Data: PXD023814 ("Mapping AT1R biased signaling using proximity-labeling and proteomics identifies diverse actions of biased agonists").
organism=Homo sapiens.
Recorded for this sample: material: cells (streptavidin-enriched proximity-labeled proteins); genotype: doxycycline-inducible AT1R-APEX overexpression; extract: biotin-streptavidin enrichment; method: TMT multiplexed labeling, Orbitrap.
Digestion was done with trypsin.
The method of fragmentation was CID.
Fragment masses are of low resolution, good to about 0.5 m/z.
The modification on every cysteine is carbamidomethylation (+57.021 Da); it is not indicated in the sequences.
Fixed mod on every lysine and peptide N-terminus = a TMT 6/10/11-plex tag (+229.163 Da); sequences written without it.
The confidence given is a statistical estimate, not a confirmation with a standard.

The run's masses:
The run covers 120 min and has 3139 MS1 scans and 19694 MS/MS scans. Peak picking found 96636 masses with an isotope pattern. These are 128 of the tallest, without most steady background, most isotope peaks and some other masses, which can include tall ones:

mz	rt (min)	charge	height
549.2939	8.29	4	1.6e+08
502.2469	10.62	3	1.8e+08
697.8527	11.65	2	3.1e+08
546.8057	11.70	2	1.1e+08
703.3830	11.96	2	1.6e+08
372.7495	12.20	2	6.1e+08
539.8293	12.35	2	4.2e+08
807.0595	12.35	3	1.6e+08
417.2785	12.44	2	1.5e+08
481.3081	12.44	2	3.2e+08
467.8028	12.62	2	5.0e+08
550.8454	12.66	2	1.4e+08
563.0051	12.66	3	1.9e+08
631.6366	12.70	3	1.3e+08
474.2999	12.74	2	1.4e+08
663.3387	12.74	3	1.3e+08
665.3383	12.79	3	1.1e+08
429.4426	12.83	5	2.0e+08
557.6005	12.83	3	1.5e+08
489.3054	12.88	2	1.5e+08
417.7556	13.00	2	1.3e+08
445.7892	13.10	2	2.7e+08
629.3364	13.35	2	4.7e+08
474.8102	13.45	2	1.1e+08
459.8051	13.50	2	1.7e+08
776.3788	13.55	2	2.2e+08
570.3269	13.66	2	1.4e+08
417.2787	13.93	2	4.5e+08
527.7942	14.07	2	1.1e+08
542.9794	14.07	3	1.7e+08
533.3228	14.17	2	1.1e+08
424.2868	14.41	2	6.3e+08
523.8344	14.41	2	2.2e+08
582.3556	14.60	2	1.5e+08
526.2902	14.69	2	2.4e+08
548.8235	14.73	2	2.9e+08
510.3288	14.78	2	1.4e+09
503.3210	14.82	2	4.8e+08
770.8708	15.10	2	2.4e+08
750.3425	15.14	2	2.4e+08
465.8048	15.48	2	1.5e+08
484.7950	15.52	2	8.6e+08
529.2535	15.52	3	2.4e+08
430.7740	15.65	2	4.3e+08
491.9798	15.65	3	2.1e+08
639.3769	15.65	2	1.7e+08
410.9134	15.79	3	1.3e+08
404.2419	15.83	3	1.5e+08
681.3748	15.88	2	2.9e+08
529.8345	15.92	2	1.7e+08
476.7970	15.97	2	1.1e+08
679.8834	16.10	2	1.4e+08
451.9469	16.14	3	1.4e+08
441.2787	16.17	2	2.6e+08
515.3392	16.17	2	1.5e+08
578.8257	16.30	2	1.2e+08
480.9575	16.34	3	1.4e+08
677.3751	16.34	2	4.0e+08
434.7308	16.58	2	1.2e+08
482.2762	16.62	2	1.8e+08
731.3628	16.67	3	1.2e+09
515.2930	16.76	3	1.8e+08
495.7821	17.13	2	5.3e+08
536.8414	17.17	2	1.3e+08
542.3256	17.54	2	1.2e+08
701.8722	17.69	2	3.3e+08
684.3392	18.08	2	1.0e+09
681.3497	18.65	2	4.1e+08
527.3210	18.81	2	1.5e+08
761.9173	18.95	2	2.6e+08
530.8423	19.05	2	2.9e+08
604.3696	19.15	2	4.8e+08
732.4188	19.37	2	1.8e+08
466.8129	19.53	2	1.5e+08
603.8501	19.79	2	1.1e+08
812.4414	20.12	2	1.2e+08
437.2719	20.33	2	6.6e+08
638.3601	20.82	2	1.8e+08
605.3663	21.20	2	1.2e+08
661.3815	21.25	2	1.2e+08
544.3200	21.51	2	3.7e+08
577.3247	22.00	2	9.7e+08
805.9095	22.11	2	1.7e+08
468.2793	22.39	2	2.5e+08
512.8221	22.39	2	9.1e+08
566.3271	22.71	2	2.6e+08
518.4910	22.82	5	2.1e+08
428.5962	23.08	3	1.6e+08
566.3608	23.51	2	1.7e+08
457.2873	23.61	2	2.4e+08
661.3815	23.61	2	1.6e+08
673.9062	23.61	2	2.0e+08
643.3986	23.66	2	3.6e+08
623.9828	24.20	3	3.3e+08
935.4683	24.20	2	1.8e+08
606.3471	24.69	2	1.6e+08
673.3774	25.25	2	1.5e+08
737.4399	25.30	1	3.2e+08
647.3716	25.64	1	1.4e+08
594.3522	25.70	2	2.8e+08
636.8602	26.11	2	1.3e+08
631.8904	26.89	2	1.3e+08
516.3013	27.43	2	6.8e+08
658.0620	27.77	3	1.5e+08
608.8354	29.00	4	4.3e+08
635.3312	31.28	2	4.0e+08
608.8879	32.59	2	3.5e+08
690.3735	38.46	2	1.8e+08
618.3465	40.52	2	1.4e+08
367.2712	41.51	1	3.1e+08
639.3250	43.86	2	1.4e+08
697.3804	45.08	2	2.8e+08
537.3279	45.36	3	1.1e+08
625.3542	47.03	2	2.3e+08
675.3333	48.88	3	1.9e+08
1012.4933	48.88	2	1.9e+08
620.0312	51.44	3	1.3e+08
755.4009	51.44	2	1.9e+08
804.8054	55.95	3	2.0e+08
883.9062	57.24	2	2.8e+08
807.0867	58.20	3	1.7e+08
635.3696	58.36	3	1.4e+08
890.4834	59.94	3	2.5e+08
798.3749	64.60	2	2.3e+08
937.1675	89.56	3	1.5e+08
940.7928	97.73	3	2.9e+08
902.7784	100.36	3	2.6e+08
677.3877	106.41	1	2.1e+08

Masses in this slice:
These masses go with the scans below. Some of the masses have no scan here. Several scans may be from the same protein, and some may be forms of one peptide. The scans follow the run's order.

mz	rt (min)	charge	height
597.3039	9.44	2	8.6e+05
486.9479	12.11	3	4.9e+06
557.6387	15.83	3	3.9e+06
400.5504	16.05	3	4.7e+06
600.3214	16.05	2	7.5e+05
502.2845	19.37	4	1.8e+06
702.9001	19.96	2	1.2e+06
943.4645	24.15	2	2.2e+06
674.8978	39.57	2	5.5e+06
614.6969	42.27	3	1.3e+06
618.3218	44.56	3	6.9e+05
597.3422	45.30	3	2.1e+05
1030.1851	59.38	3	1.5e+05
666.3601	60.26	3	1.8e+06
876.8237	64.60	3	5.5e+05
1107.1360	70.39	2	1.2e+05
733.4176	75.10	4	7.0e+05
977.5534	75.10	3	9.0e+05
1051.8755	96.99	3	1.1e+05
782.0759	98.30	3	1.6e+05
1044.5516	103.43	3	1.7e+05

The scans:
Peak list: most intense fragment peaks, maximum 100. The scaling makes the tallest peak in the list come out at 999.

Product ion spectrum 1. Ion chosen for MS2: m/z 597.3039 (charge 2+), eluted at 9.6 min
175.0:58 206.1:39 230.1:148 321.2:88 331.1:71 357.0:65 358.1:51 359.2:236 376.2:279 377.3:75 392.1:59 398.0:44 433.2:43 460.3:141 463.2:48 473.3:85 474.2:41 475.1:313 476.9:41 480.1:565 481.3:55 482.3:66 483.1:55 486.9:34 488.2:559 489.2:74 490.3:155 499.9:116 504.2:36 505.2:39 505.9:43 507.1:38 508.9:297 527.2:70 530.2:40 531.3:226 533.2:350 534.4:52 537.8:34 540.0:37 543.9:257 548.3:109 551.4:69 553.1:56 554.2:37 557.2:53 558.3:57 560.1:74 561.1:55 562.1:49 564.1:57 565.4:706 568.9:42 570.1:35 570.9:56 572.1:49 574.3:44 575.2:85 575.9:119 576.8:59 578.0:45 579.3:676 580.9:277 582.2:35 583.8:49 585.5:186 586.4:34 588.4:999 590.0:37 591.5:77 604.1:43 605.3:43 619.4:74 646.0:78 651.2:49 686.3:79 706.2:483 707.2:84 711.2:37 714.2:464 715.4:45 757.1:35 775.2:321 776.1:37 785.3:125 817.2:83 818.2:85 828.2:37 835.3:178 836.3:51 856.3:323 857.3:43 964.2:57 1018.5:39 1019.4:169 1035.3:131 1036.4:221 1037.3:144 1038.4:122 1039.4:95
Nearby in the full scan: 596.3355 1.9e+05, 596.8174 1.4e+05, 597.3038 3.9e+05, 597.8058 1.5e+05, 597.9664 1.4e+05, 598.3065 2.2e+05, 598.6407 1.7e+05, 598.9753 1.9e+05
Interpretation: EEPEAAYR, 0.99
Peak annotations: 588.4 [precursor-18^2], 480.1 [y4], 488.2 [b2], 706.2 [y6], 714.2 [b4], 856.3 [b6], 359.2 [b1], 835.3 [y7], 1019.4 [b7], 460.3 [a2], 785.3 [b5], 818.2 [y7-17], 707.2 [y6 isotope], 686.3 [a4], 489.2 [b2 isotope], 331.1 [a1], 392.1 [y3-17], 175.0 [y1], 481.3 [y4 isotope], 557.2 [a3], 836.3 [y7 isotope], 715.4 [b4 isotope], 857.3 [b6 isotope]

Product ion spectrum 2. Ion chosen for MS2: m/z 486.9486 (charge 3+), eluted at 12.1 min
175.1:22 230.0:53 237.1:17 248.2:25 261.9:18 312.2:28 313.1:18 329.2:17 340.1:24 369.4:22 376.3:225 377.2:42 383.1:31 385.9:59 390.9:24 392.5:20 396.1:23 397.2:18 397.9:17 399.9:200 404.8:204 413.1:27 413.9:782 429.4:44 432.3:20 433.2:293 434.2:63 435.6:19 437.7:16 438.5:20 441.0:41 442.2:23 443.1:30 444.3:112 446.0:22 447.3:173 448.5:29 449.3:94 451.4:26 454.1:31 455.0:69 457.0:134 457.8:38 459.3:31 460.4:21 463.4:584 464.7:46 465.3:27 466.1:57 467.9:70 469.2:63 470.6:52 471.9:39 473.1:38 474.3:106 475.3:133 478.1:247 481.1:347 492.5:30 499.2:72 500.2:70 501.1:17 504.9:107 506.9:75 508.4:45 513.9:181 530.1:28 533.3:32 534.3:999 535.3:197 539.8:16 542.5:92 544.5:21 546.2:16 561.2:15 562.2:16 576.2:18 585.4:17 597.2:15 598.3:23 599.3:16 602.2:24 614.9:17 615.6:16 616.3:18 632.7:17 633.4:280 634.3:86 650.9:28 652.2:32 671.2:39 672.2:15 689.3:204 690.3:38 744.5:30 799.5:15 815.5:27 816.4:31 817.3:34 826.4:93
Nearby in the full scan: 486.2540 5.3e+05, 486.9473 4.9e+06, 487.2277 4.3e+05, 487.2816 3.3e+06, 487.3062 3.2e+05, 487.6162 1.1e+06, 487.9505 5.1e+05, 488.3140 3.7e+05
Interpretation: VDGTSHVTGK, 0.99
Peak annotations: 534.3 [y3], 413.9 [b6^2], 463.4 [b7^2], 481.1 [precursor-18^3], 433.2 [y2], 633.4 [y4], 376.3 [y1], 404.8 [b6-18^2], 689.3 [b5], 535.3 [y3 isotope], 513.9 [b8^2], 444.3 [b2], 504.9 [b8-18^2], 826.4 [b6], 542.5 [b9^2], 634.3 [y4 isotope], 434.2 [y2 isotope], 377.2 [y1 isotope], 690.3 [b5 isotope], 602.2 [b4]

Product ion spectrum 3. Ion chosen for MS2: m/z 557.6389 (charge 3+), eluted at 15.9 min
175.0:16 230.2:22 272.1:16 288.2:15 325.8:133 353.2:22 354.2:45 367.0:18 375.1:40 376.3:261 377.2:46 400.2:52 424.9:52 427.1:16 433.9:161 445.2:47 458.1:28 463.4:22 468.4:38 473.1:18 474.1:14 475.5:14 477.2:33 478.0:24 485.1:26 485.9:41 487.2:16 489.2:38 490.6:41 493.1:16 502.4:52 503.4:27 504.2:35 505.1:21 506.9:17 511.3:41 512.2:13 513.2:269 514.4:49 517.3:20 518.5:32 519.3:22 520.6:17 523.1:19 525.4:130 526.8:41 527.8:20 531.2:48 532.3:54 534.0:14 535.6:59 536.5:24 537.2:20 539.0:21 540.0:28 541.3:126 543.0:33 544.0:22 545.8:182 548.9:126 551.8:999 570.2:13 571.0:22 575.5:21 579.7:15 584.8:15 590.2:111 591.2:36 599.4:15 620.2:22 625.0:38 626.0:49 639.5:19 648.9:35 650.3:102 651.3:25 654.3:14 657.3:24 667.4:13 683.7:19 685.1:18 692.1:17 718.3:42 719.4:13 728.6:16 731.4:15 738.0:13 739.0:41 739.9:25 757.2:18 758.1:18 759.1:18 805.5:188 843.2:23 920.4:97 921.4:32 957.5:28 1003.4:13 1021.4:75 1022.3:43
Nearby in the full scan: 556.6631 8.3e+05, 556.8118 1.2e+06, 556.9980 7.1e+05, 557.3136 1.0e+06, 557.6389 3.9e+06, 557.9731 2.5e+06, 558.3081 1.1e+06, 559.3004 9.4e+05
Interpretation: GILHTDSQSQSLR, 0.99
Peak annotations: 551.8 [precursor-18^3], 513.2 [b3], 376.3 [b5^2], 805.5 [y7], 433.9 [b6^2], 325.8 [b4^2], 541.3 [b8^2], 590.2 [y5], 650.3 [b4], 920.4 [y8], 1021.4 [y9], 400.2 [b2], 514.4 [b3 isotope], 1022.3 [y9 isotope], 718.3 [y6], 511.3 [y9^2], 375.1 [y3], 591.2 [y5 isotope], 648.9 [b10^2], 477.2 [b7^2], 921.4 [y8 isotope], 651.3 [b4 isotope], 719.4 [y6 isotope]

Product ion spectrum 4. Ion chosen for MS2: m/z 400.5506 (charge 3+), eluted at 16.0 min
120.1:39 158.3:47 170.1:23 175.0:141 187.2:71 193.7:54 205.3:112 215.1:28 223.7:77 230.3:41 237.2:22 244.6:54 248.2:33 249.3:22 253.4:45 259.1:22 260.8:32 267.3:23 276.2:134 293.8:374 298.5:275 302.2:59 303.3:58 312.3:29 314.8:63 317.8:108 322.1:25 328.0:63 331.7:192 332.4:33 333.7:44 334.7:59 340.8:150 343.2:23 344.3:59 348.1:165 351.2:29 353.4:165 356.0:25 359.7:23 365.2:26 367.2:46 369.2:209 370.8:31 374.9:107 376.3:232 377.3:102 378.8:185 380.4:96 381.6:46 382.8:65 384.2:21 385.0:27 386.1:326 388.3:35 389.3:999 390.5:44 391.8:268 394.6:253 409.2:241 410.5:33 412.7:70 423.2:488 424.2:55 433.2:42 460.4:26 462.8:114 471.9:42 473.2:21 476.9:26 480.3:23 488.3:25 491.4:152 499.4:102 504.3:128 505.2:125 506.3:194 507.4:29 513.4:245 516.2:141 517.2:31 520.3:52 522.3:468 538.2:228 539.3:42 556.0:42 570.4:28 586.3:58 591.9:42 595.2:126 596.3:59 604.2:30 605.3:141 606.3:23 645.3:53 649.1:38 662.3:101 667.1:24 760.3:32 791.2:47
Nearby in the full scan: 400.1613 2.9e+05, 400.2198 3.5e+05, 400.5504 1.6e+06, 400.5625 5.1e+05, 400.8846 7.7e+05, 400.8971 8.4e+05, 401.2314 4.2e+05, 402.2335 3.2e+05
Interpretation: RFEDFTR, 0.99
Peak annotations: 389.3 [b4^2], 423.2 [y3], 386.1 [b1], 394.6 [precursor-18^3], 513.4 [b6^2], 538.2 [y4], 331.7 [b3^2], 516.2 [b2-17], 175.0 [y1], 276.2 [y2], 504.3 [b6-18^2], 462.8 [b5^2], 662.3 [b3], 380.4 [b4-18^2], 424.2 [y3 isotope], 539.3 [y4 isotope], 120.1 [immonium F], 517.2 [b2-17 isotope], 667.1 [y5]

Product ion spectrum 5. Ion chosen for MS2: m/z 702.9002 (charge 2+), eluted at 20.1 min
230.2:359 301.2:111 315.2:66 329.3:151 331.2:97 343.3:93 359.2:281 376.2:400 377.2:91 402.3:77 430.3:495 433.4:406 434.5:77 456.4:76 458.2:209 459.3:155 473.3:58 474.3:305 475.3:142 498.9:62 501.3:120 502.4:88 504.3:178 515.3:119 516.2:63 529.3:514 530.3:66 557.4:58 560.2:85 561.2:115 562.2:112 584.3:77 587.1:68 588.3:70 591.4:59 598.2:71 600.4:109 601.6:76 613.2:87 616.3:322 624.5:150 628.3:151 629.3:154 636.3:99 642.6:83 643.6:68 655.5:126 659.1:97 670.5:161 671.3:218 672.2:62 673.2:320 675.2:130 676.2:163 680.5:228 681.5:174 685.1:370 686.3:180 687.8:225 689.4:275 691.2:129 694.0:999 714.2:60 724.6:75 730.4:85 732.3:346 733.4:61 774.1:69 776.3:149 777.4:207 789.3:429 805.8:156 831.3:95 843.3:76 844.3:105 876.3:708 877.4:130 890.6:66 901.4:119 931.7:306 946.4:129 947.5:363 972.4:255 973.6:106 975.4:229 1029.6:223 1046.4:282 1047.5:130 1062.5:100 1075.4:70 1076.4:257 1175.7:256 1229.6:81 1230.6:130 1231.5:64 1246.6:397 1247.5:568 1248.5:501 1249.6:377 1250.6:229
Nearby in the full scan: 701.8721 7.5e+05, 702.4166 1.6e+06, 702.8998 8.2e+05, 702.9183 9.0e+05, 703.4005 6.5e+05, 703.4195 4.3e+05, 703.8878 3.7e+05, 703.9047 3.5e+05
Interpretation: EAVSGPMAGK, 0.99
Peak annotations: 694.0 [precursor-18^2], 876.3 [y7], 529.3 [b3], 430.3 [b2], 789.3 [y6], 433.4 [y2], 376.2 [y1], 732.3 [y5], 616.3 [b4], 673.2 [b5], 1046.4 [y9], 359.2 [b1], 972.4 [b8], 975.4 [y8], 504.3 [y3], 1047.5 [y9 isotope], 877.4 [y7 isotope], 501.3 [a3], 901.4 [b7], 973.6 [b8 isotope], 331.2 [a1], 377.2 [y1 isotope], 402.3 [a2], 434.5 [y2 isotope], 598.2 [b4-18], 588.3 [a4], 530.3 [b3 isotope], 733.4 [y5 isotope]

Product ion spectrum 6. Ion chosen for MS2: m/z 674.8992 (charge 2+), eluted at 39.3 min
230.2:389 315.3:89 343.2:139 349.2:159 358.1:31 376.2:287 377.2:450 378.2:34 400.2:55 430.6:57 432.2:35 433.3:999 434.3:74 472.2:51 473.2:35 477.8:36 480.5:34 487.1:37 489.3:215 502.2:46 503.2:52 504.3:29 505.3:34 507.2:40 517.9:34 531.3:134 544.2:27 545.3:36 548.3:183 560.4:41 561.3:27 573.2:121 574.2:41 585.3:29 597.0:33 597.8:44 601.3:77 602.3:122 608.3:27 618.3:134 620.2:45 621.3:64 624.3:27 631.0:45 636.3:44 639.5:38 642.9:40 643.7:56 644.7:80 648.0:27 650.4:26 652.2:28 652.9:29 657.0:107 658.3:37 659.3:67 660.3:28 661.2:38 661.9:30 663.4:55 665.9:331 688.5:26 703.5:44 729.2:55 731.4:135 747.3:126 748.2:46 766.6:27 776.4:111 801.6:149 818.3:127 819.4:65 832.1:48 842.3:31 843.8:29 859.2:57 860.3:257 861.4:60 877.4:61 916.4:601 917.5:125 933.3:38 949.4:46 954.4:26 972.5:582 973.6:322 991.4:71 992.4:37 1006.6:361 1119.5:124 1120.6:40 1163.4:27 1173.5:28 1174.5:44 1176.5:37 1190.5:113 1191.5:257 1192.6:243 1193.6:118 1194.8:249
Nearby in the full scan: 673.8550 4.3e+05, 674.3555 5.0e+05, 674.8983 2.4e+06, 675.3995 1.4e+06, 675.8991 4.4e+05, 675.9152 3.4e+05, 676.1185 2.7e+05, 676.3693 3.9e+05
Interpretation: IGMAEEIK, 0.99
Peak annotations: 1006.6 [y7], 665.9 [precursor-18^2], 376.2 [y1], 860.3 [b6], 489.3 [y2], 343.2 [b1], 731.4 [b5], 618.3 [y3], 531.3 [b3], 818.3 [y5], 747.3 [y4], 602.3 [b4], 315.3 [a1], 601.3 [y3-17], 819.4 [y5 isotope], 861.4 [b6 isotope], 400.2 [b2], 503.2 [a3], 748.2 [y4 isotope], 949.4 [y6], 842.3 [b6-18]

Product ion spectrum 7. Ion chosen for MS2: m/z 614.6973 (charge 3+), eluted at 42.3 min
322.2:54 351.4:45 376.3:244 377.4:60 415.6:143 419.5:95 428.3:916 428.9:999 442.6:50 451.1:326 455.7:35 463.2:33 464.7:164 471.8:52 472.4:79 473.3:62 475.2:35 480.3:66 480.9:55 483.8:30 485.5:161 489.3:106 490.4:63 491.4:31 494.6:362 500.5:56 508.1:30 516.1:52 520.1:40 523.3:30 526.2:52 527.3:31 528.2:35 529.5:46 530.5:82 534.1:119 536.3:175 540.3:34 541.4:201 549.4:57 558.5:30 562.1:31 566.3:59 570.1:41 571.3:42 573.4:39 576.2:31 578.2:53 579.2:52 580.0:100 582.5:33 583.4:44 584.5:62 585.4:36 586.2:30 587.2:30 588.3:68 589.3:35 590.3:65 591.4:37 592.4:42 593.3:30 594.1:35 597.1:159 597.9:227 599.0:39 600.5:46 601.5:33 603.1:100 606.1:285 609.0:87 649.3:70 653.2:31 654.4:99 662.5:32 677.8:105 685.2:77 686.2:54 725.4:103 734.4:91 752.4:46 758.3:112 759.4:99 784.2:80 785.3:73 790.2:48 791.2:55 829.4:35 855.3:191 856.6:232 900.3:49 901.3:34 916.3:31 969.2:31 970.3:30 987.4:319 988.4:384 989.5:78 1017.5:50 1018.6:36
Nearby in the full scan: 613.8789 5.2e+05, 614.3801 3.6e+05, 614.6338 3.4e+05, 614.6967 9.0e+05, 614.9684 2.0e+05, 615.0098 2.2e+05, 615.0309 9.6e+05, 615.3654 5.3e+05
Interpretation: VSDGLQASPPATLK, 0.99
Peak annotations: 428.3 [y6^2], 494.6 [b8^2], 451.1 [b7^2], 987.4 [b8], 376.3 [y1], 855.3 [y6], 758.3 [y5], 489.3 [y2], 677.8 [b12^2], 588.3 [b4], 590.3 [y3], 377.4 [y1 isotope], 900.3 [b7], 589.3 [b4 isotope], 829.4 [b6], 901.3 [b7 isotope]

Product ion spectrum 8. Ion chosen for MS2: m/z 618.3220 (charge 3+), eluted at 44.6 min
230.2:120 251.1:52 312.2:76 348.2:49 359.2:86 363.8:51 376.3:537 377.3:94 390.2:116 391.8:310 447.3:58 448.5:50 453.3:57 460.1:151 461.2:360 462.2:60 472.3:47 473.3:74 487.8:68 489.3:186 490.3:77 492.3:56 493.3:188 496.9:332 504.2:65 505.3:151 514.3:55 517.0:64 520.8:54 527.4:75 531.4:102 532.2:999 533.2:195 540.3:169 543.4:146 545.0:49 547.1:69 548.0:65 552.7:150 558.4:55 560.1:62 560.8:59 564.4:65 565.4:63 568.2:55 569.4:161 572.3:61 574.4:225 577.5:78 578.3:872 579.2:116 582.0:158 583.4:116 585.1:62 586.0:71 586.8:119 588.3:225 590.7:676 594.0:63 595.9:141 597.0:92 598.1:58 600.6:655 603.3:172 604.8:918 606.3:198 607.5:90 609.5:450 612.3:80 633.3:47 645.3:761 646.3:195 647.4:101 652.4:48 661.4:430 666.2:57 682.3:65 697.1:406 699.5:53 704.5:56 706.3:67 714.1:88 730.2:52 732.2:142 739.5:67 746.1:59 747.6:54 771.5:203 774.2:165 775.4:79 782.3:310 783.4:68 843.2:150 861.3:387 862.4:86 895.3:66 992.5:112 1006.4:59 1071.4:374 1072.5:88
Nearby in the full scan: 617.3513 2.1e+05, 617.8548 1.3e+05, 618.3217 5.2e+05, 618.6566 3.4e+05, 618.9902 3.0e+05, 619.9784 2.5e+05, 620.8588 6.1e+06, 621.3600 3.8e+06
Interpretation: DDAGWSPLHIAASAGR, 0.99
Peak annotations: 532.2 [y6], 604.8 [b9^2], 645.3 [y7], 661.4 [b10^2], 697.1 [b11^2 or y14^2], 861.3 [b6], 1071.4 [b8], 461.2 [y5], 496.9 [y10^2], 391.8 [y8^2], 782.3 [y8], 588.3 [b4], 646.3 [y7 isotope], 533.2 [y6 isotope], 540.3 [y11^2], 774.2 [b5], 460.1 [b2], 843.2 [b6-18], 732.2 [b12^2], 595.9 [b9-18^2], 390.2 [y4], 992.5 [y10], 1072.5 [b8 isotope], 862.4 [b6 isotope], 612.3 [precursor-18^3], 783.4 [y8 isotope], 462.2 [y5 isotope], 633.3 [y12^2]

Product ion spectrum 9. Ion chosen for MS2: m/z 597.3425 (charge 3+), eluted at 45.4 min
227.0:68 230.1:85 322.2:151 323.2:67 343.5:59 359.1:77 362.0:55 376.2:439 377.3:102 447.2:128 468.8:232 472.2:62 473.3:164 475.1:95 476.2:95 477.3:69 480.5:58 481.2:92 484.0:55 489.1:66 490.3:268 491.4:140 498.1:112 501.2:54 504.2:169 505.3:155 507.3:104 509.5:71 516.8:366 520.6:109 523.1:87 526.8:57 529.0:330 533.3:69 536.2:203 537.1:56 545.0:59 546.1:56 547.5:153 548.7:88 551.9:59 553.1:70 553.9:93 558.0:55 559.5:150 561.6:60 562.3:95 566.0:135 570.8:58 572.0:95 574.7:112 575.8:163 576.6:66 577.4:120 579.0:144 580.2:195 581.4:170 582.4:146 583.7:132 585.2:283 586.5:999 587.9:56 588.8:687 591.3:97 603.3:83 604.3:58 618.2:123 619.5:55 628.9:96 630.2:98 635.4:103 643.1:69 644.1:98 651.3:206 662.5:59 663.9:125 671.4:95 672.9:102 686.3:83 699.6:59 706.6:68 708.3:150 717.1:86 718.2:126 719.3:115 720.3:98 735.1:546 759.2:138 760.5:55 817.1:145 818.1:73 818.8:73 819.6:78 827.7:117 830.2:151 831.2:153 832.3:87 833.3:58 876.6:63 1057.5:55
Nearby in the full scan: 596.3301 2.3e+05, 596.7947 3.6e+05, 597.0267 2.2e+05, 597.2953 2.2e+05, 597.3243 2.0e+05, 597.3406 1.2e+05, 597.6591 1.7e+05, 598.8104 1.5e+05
Interpretation: QDLMIEDNLLK, 0.98
Peak annotations: 376.2 [y1], 473.3 [b2], 377.3 [y1 isotope], 717.1 [y10^2 or b4]

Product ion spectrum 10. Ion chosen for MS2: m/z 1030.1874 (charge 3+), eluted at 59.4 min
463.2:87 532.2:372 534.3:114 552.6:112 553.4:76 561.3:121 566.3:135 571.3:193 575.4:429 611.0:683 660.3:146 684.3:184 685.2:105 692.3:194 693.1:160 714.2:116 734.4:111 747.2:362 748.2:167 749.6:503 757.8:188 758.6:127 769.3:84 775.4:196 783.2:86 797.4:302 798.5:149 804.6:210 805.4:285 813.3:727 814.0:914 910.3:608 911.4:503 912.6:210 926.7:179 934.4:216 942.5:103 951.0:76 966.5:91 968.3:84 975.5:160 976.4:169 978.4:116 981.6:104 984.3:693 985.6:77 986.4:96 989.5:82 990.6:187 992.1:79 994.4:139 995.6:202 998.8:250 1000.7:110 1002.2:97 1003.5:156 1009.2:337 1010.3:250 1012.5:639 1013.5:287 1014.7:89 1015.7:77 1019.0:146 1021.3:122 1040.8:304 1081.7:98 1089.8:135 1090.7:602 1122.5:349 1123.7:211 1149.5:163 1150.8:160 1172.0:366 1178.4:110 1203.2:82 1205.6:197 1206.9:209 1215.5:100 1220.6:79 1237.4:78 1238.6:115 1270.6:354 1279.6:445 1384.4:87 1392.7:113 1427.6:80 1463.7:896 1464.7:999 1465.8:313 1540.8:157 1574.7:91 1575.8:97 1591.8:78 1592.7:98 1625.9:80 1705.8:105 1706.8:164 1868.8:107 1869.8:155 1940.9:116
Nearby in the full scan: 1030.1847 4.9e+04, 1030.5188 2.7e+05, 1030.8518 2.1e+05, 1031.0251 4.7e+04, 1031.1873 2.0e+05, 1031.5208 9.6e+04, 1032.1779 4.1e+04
Interpretation: NLNIINTHAYNQPEDLVYSQPEMR, 0.99
Peak annotations: 1464.7 [y12 isotope], 1463.7 [y12], 813.3 [b12^2], 984.3 [b15^2], 611.0 [b9^2], 1012.5 [b7], 910.3 [y7], 749.6 [b11^2], 1279.6 [b20^2], 575.4 [b8^2], 532.2 [y4], 1172.0 [b18^2], 747.2 [y6], 1122.5 [y9], 1009.2 [y8], 1040.8 [b16^2], 797.4 [b5], 1013.5 [b7 isotope], 1010.3 [y8 isotope], 692.3 [b10^2], 571.3 [b3], 684.3 [b4], 748.2 [y6 isotope], 1149.5 [b8], 798.5 [b5 isotope], 660.3 [y5], 1868.8 [y15], 1705.8 [y14 or b13-17], 685.2 [b4 isotope], 1215.5 [b19^2], 1203.2 [y20^2], 1625.9 [b12], 1220.6 [b9], 1237.4 [y10], 1591.8 [y13]

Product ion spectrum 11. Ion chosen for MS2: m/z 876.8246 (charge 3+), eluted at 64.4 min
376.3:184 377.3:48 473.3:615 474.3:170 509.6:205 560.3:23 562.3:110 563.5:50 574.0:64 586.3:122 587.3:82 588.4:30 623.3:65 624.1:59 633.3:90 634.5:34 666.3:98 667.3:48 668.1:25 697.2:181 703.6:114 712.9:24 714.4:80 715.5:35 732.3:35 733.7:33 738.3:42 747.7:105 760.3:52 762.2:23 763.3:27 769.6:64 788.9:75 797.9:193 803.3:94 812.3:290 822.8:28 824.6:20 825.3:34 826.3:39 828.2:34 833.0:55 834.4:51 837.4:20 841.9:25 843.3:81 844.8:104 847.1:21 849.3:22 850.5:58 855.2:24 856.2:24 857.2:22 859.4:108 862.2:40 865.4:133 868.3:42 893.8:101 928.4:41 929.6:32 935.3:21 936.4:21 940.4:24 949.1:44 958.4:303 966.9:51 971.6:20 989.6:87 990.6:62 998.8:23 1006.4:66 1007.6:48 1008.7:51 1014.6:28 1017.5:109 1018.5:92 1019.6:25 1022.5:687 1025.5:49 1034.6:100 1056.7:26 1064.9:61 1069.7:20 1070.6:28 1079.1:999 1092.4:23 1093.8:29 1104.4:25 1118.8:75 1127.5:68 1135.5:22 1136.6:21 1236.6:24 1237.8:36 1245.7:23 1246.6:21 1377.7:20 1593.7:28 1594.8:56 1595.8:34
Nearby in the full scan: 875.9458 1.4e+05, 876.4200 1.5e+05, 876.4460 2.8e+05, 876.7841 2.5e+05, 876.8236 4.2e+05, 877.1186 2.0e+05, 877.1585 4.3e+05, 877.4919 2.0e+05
Interpretation: KLEEGMVFTEYEQIPK, 0.99
Peak annotations: 1022.5 [b13^2], 473.3 [y2], 958.4 [b4 or b12^2], 812.3 [b10^2 or b3-17], 376.3 [y1], 697.2 [b8^2 or y4-17], 474.3 [y2 isotope], 586.3 [y3], 747.7 [b9^2], 893.8 [b11^2], 803.3 [b10-18^2 or b10-17^2], 989.6 [y6-17], 843.3 [y5], 714.4 [y4], 1006.4 [y6], 990.6 [y6-17 isotope], 1007.6 [y6 isotope], 377.3 [y1 isotope], 715.5 [y4 isotope], 1236.6 [y8], 1245.7 [b7], 1135.5 [y7], 1246.6 [b7 isotope]

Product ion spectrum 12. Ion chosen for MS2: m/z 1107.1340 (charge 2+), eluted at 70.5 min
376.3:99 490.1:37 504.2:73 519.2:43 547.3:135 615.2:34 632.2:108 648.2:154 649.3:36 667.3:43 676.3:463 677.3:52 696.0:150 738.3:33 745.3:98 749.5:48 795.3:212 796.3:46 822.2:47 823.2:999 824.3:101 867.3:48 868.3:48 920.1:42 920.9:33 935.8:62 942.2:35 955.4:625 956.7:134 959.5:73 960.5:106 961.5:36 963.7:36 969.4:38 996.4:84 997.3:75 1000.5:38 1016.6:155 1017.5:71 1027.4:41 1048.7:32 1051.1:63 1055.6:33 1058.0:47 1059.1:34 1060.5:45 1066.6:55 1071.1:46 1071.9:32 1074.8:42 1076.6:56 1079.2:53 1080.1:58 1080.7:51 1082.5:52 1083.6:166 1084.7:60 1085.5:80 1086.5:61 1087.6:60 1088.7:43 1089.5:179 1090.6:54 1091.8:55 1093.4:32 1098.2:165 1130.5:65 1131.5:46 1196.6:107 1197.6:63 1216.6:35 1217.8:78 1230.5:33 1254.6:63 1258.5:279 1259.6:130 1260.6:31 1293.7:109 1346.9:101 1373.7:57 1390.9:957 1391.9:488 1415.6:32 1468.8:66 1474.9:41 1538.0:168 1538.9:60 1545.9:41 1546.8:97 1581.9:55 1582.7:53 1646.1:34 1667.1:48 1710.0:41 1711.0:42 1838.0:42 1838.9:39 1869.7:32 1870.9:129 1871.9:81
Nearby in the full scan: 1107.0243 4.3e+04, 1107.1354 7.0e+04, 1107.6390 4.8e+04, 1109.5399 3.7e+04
Interpretation: STEEFPPLQPILQQK, 0.99
Peak annotations: 823.2 [b5], 1390.9 [y10], 955.4 [y6], 1391.9 [y10 isotope], 676.3 [b4], 1258.5 [b9], 795.3 [a5], 1538.0 [y11], 1083.6 [y7], 1098.2 [precursor-18^2], 648.2 [a4], 696.0 [y10^2], 547.3 [b3], 1259.6 [b9 isotope], 1293.7 [y9], 632.2 [y3], 1196.6 [y8], 824.3 [b5 isotope], 376.3 [y1], 745.3 [y4], 504.2 [y2], 1468.8 [b11], 1130.5 [b8], 1197.6 [y8 isotope], 1084.7 [y7 isotope], 1538.9 [y11 isotope], 1373.7 [y10-17], 1066.6 [y7-17], 1581.9 [b12], 1582.7 [b12 isotope], 677.3 [b4 isotope], 1131.5 [b8 isotope], 519.2 [a3], 1838.0 [b14], 1711.0 [b13 isotope], 1710.0 [b13], 1838.9 [b14 isotope], 615.2 [y3-17]

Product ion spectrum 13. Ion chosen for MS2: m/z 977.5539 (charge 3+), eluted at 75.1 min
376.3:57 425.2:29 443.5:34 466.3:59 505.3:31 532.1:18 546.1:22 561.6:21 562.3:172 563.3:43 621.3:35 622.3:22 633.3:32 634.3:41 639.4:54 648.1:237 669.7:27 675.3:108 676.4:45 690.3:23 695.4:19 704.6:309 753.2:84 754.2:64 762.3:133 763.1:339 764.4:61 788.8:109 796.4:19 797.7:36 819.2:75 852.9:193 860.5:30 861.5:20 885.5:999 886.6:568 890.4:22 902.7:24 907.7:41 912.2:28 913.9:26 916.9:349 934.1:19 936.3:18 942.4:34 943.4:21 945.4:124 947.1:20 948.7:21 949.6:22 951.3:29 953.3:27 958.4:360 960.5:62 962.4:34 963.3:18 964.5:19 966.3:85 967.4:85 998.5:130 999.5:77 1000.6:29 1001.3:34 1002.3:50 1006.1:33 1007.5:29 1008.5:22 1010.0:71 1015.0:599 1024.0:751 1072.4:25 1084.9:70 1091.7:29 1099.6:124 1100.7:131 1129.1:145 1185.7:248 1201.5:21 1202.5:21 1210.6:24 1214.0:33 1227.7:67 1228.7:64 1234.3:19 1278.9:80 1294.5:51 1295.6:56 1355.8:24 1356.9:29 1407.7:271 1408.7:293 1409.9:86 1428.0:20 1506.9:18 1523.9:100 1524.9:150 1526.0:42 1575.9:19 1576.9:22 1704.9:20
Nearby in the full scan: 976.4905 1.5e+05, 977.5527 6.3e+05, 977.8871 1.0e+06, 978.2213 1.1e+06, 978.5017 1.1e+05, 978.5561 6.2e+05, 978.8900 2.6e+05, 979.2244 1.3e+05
Interpretation: VHPAEPFTGELPAQQTLPILGEK, 0.99
Peak annotations: 885.5 [y6], 1024.0 [b17^2], 1015.0 [b17-18^2 or b17-17^2], 886.6 [y6 isotope], 958.4 [b16-18^2 or b16-17^2], 916.9 [b15^2], 704.6 [b11^2], 1408.7 [y11-18], 1407.7 [b11], 648.1 [b10^2], 852.9 [b14^2], 562.3 [y3], 1129.1 [b19^2], 762.3 [y12^2], 998.5 [y7], 1099.6 [y8], 788.8 [b13^2], 675.3 [y4], 1523.9 [y12], 753.2 [b12^2], 999.5 [y7 isotope], 1227.7 [y9], 1228.7 [y9 isotope], 466.3 [b2], 376.3 [y1], 1294.5 [b10], 676.4 [y4 isotope], 634.3 [b4], 962.4 [y16^2], 505.3 [y2], 860.5 [b6], 1007.5 [b7], 912.2 [y15^2], 1210.6 [y9-17], 1355.8 [y10], 1008.5 [b7 isotope], 1576.9 [b13 isotope], 861.5 [b6 isotope], 1575.9 [b13]

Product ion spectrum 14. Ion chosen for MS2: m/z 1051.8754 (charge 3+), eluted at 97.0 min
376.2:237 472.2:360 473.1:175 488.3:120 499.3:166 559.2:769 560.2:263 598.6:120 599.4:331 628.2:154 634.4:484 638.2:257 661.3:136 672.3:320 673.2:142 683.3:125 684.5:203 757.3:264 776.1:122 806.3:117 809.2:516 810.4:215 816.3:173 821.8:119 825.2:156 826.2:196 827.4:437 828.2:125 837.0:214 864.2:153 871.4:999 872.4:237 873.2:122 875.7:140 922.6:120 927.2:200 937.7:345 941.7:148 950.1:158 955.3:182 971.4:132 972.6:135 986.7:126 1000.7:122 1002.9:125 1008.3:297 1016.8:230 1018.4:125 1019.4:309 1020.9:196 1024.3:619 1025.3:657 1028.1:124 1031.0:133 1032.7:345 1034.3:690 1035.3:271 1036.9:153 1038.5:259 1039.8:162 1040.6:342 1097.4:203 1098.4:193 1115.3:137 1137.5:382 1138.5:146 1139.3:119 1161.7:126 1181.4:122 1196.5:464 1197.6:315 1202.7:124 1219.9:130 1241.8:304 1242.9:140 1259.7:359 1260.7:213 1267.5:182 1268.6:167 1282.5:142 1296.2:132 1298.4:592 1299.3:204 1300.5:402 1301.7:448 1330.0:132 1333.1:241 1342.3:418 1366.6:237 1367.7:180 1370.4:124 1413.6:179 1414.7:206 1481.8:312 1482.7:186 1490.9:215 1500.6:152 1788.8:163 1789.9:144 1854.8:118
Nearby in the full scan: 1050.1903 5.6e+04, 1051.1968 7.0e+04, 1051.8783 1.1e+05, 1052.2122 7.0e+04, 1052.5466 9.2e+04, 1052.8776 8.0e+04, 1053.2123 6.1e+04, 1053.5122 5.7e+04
Interpretation: GLVEENPEVAVDCVIYLSQHISPAER, 0.99
Peak annotations: 871.4 [b6], 559.2 [y5], 1024.3 [y9], 1298.4 [b21^2], 809.2 [y7], 1196.5 [b9], 1300.5 [y11], 1137.5 [y10], 472.2 [y4], 937.7 [y8], 672.3 [y6], 1197.6 [b9 isotope], 1481.8 [b12], 1241.8 [b20^2], 757.3 [b5 or y13^2], 560.2 [y5 isotope], 1366.6 [b11], 872.4 [b6 isotope], 837.0 [y14^2], 1097.4 [b8], 1482.7 [b12 isotope], 1267.5 [b10], 1367.7 [b11 isotope], 1413.6 [y12], 1268.6 [b10 isotope], 499.3 [b3], 628.2 [b4], 1138.5 [y10 isotope], 1282.5 [y11-18], 673.2 [y6 isotope], 821.8 [b13^2]

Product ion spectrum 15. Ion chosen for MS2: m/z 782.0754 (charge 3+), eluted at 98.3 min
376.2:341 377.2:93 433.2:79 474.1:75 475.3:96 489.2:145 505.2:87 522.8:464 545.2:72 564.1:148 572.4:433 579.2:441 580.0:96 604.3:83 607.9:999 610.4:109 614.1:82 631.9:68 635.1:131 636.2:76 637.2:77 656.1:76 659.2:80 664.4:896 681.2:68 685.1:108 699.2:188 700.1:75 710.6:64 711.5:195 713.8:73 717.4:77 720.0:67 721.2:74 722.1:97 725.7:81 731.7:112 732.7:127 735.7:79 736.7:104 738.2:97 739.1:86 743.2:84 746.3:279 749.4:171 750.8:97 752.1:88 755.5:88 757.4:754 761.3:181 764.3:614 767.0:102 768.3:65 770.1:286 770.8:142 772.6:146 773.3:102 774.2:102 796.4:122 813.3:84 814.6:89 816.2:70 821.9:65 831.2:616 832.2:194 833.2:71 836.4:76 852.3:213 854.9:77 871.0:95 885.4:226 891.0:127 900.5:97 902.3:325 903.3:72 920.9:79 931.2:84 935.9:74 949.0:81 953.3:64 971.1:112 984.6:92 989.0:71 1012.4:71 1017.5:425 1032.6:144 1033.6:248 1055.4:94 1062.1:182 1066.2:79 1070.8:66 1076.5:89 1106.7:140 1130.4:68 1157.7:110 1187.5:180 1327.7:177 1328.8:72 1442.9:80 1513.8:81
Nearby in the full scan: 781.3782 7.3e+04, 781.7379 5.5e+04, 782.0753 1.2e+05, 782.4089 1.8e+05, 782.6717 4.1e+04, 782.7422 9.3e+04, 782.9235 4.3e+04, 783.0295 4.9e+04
Interpretation: STAPVMDLLGLDAPVACSIAN, 0.99
Peak annotations: 607.9 [b10^2], 664.4 [b11^2], 757.4 [b13^2], 831.2 [y8], 522.8 [b8^2], 1017.5 [y10], 902.3 [y9], 885.4 [y9-17], 832.2 [y8 isotope], 1062.1 [b19-18^2], 1187.5 [y12], 1327.7 [b11], 564.1 [y5], 489.2 [b3], 1106.7 [b20^2], 635.1 [y6], 891.0 [b16^2], 971.1 [b17^2], 1157.7 [b9], 722.1 [b12^2], 813.3 [y8-18], 1513.8 [b13], 1442.9 [b12], 903.3 [y9 isotope], 1328.8 [b11 isotope], 816.2 [b6], 1130.4 [y11]

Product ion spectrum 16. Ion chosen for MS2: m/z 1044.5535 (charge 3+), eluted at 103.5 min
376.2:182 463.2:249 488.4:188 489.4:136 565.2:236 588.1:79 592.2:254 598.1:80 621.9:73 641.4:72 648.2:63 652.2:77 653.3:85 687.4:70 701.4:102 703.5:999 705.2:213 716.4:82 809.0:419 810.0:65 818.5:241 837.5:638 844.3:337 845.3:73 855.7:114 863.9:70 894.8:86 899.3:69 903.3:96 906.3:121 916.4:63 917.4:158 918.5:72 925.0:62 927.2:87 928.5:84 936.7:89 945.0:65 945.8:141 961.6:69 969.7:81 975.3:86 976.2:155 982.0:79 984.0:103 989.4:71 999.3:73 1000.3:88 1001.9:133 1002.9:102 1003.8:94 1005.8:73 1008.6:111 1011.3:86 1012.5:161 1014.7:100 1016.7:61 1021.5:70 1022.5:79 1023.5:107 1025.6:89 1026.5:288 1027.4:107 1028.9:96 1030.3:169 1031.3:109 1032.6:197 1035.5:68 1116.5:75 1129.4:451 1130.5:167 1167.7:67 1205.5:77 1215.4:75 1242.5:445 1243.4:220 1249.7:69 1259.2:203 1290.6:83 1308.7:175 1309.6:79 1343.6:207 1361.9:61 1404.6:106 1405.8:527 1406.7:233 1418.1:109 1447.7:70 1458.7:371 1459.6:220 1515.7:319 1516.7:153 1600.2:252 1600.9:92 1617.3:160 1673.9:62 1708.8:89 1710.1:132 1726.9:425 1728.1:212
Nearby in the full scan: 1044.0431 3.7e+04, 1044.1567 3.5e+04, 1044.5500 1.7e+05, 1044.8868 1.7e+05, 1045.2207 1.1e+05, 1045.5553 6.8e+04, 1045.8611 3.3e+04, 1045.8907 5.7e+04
Interpretation: EEDLQWVLTDGPNPPYMVLLESK, 0.99
Peak annotations: 703.5 [y10^2], 837.5 [y13^2], 1405.8 [y10], 1129.4 [b7], 1242.5 [b8], 1726.9 [b13], 809.0 [y12^2], 1458.7 [b10], 844.3 [b5], 1515.7 [b11], 592.2 [y3], 463.2 [y2], 818.5 [y5], 1406.7 [y10 isotope], 1243.4 [b8 isotope], 1459.6 [b10 isotope], 705.2 [y4], 1343.6 [b9], 376.2 [y1], 1308.7 [y9], 1030.3 [b6], 1130.5 [b7 isotope], 1012.5 [b6-18], 917.4 [y6], 1516.7 [b11 isotope], 945.8 [y15^2], 1001.9 [y16^2], 1031.3 [b6 isotope], 1708.8 [b13-18], 894.8 [y14^2], 716.4 [b4], 1309.6 [y9 isotope], 845.3 [b5 isotope], 918.5 [y6 isotope], 687.4 [y4-18], 863.9 [b13^2], 1673.9 [y13]

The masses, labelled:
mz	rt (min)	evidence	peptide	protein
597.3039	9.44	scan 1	EEPEAAYR	CSPG4
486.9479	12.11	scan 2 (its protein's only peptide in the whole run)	VDGTSHVTGK	F2RL1 (rests on one peptide)
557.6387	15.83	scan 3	GILHTDSQSQSLR	PTPN14
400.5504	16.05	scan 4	RFEDFTR	ACACB
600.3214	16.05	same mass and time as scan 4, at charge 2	RFEDFTR	ACACB
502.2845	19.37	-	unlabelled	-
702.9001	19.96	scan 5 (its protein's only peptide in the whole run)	EAVSGPMAGK	Uncharacterized protein FLJ45252 (Q6ZSR9) (rests on one peptide)
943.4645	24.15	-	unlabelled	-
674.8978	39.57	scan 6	IGMAEEIK	ACACB
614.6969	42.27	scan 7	VSDGLQASPPATLK	CSPG4
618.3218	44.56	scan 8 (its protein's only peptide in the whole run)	DDAGWSPLHIAASAGR	PSMD10 (rests on one peptide)
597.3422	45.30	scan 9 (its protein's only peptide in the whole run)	QDLMIEDNLLK	CCDC39 (rests on one peptide)
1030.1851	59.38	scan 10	NLNIINTHAYNQPEDLVYSQPEMR	PTPN14
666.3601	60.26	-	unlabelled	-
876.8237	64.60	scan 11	KLEEGMVFTEYEQIPK	PTPN14
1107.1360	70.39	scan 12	STEEFPPLQPILQQK	ITGA4
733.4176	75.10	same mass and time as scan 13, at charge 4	VHPAEPFTGELPAQQTLPILGEK	ACACB
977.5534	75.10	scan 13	VHPAEPFTGELPAQQTLPILGEK	ACACB
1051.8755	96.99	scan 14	GLVEENPEVAVDCVIYLSQHISPAER	ACACB
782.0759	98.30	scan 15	STAPVMDLLGLDAPVACSIAN	SMAP2
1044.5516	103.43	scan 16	EEDLQWVLTDGPNPPYMVLLESK	NCSTN

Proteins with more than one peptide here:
- Scans 1 and 7: 2 peptides of Chondroitin sulfate proteoglycan 4 (CSPG4, Q6UVK1). These scans cover residues 642-655 and 1973-1980 of its 2322 residues.
- Scans 3, 10 and 11: 3 peptides of Tyrosine-protein phosphatase non-receptor type 14 (PTPN14, Q15678). These scans cover residues 455-491 and 903-918 of its 1187 residues.
- Scans 4, 6, 13 and 14: 4 peptides of Acetyl-CoA carboxylase 2 (ACACB, O00763). These scans cover residues 969-991, 1374-1380, 1835-1842 and 2417-2442 of its 2458 residues.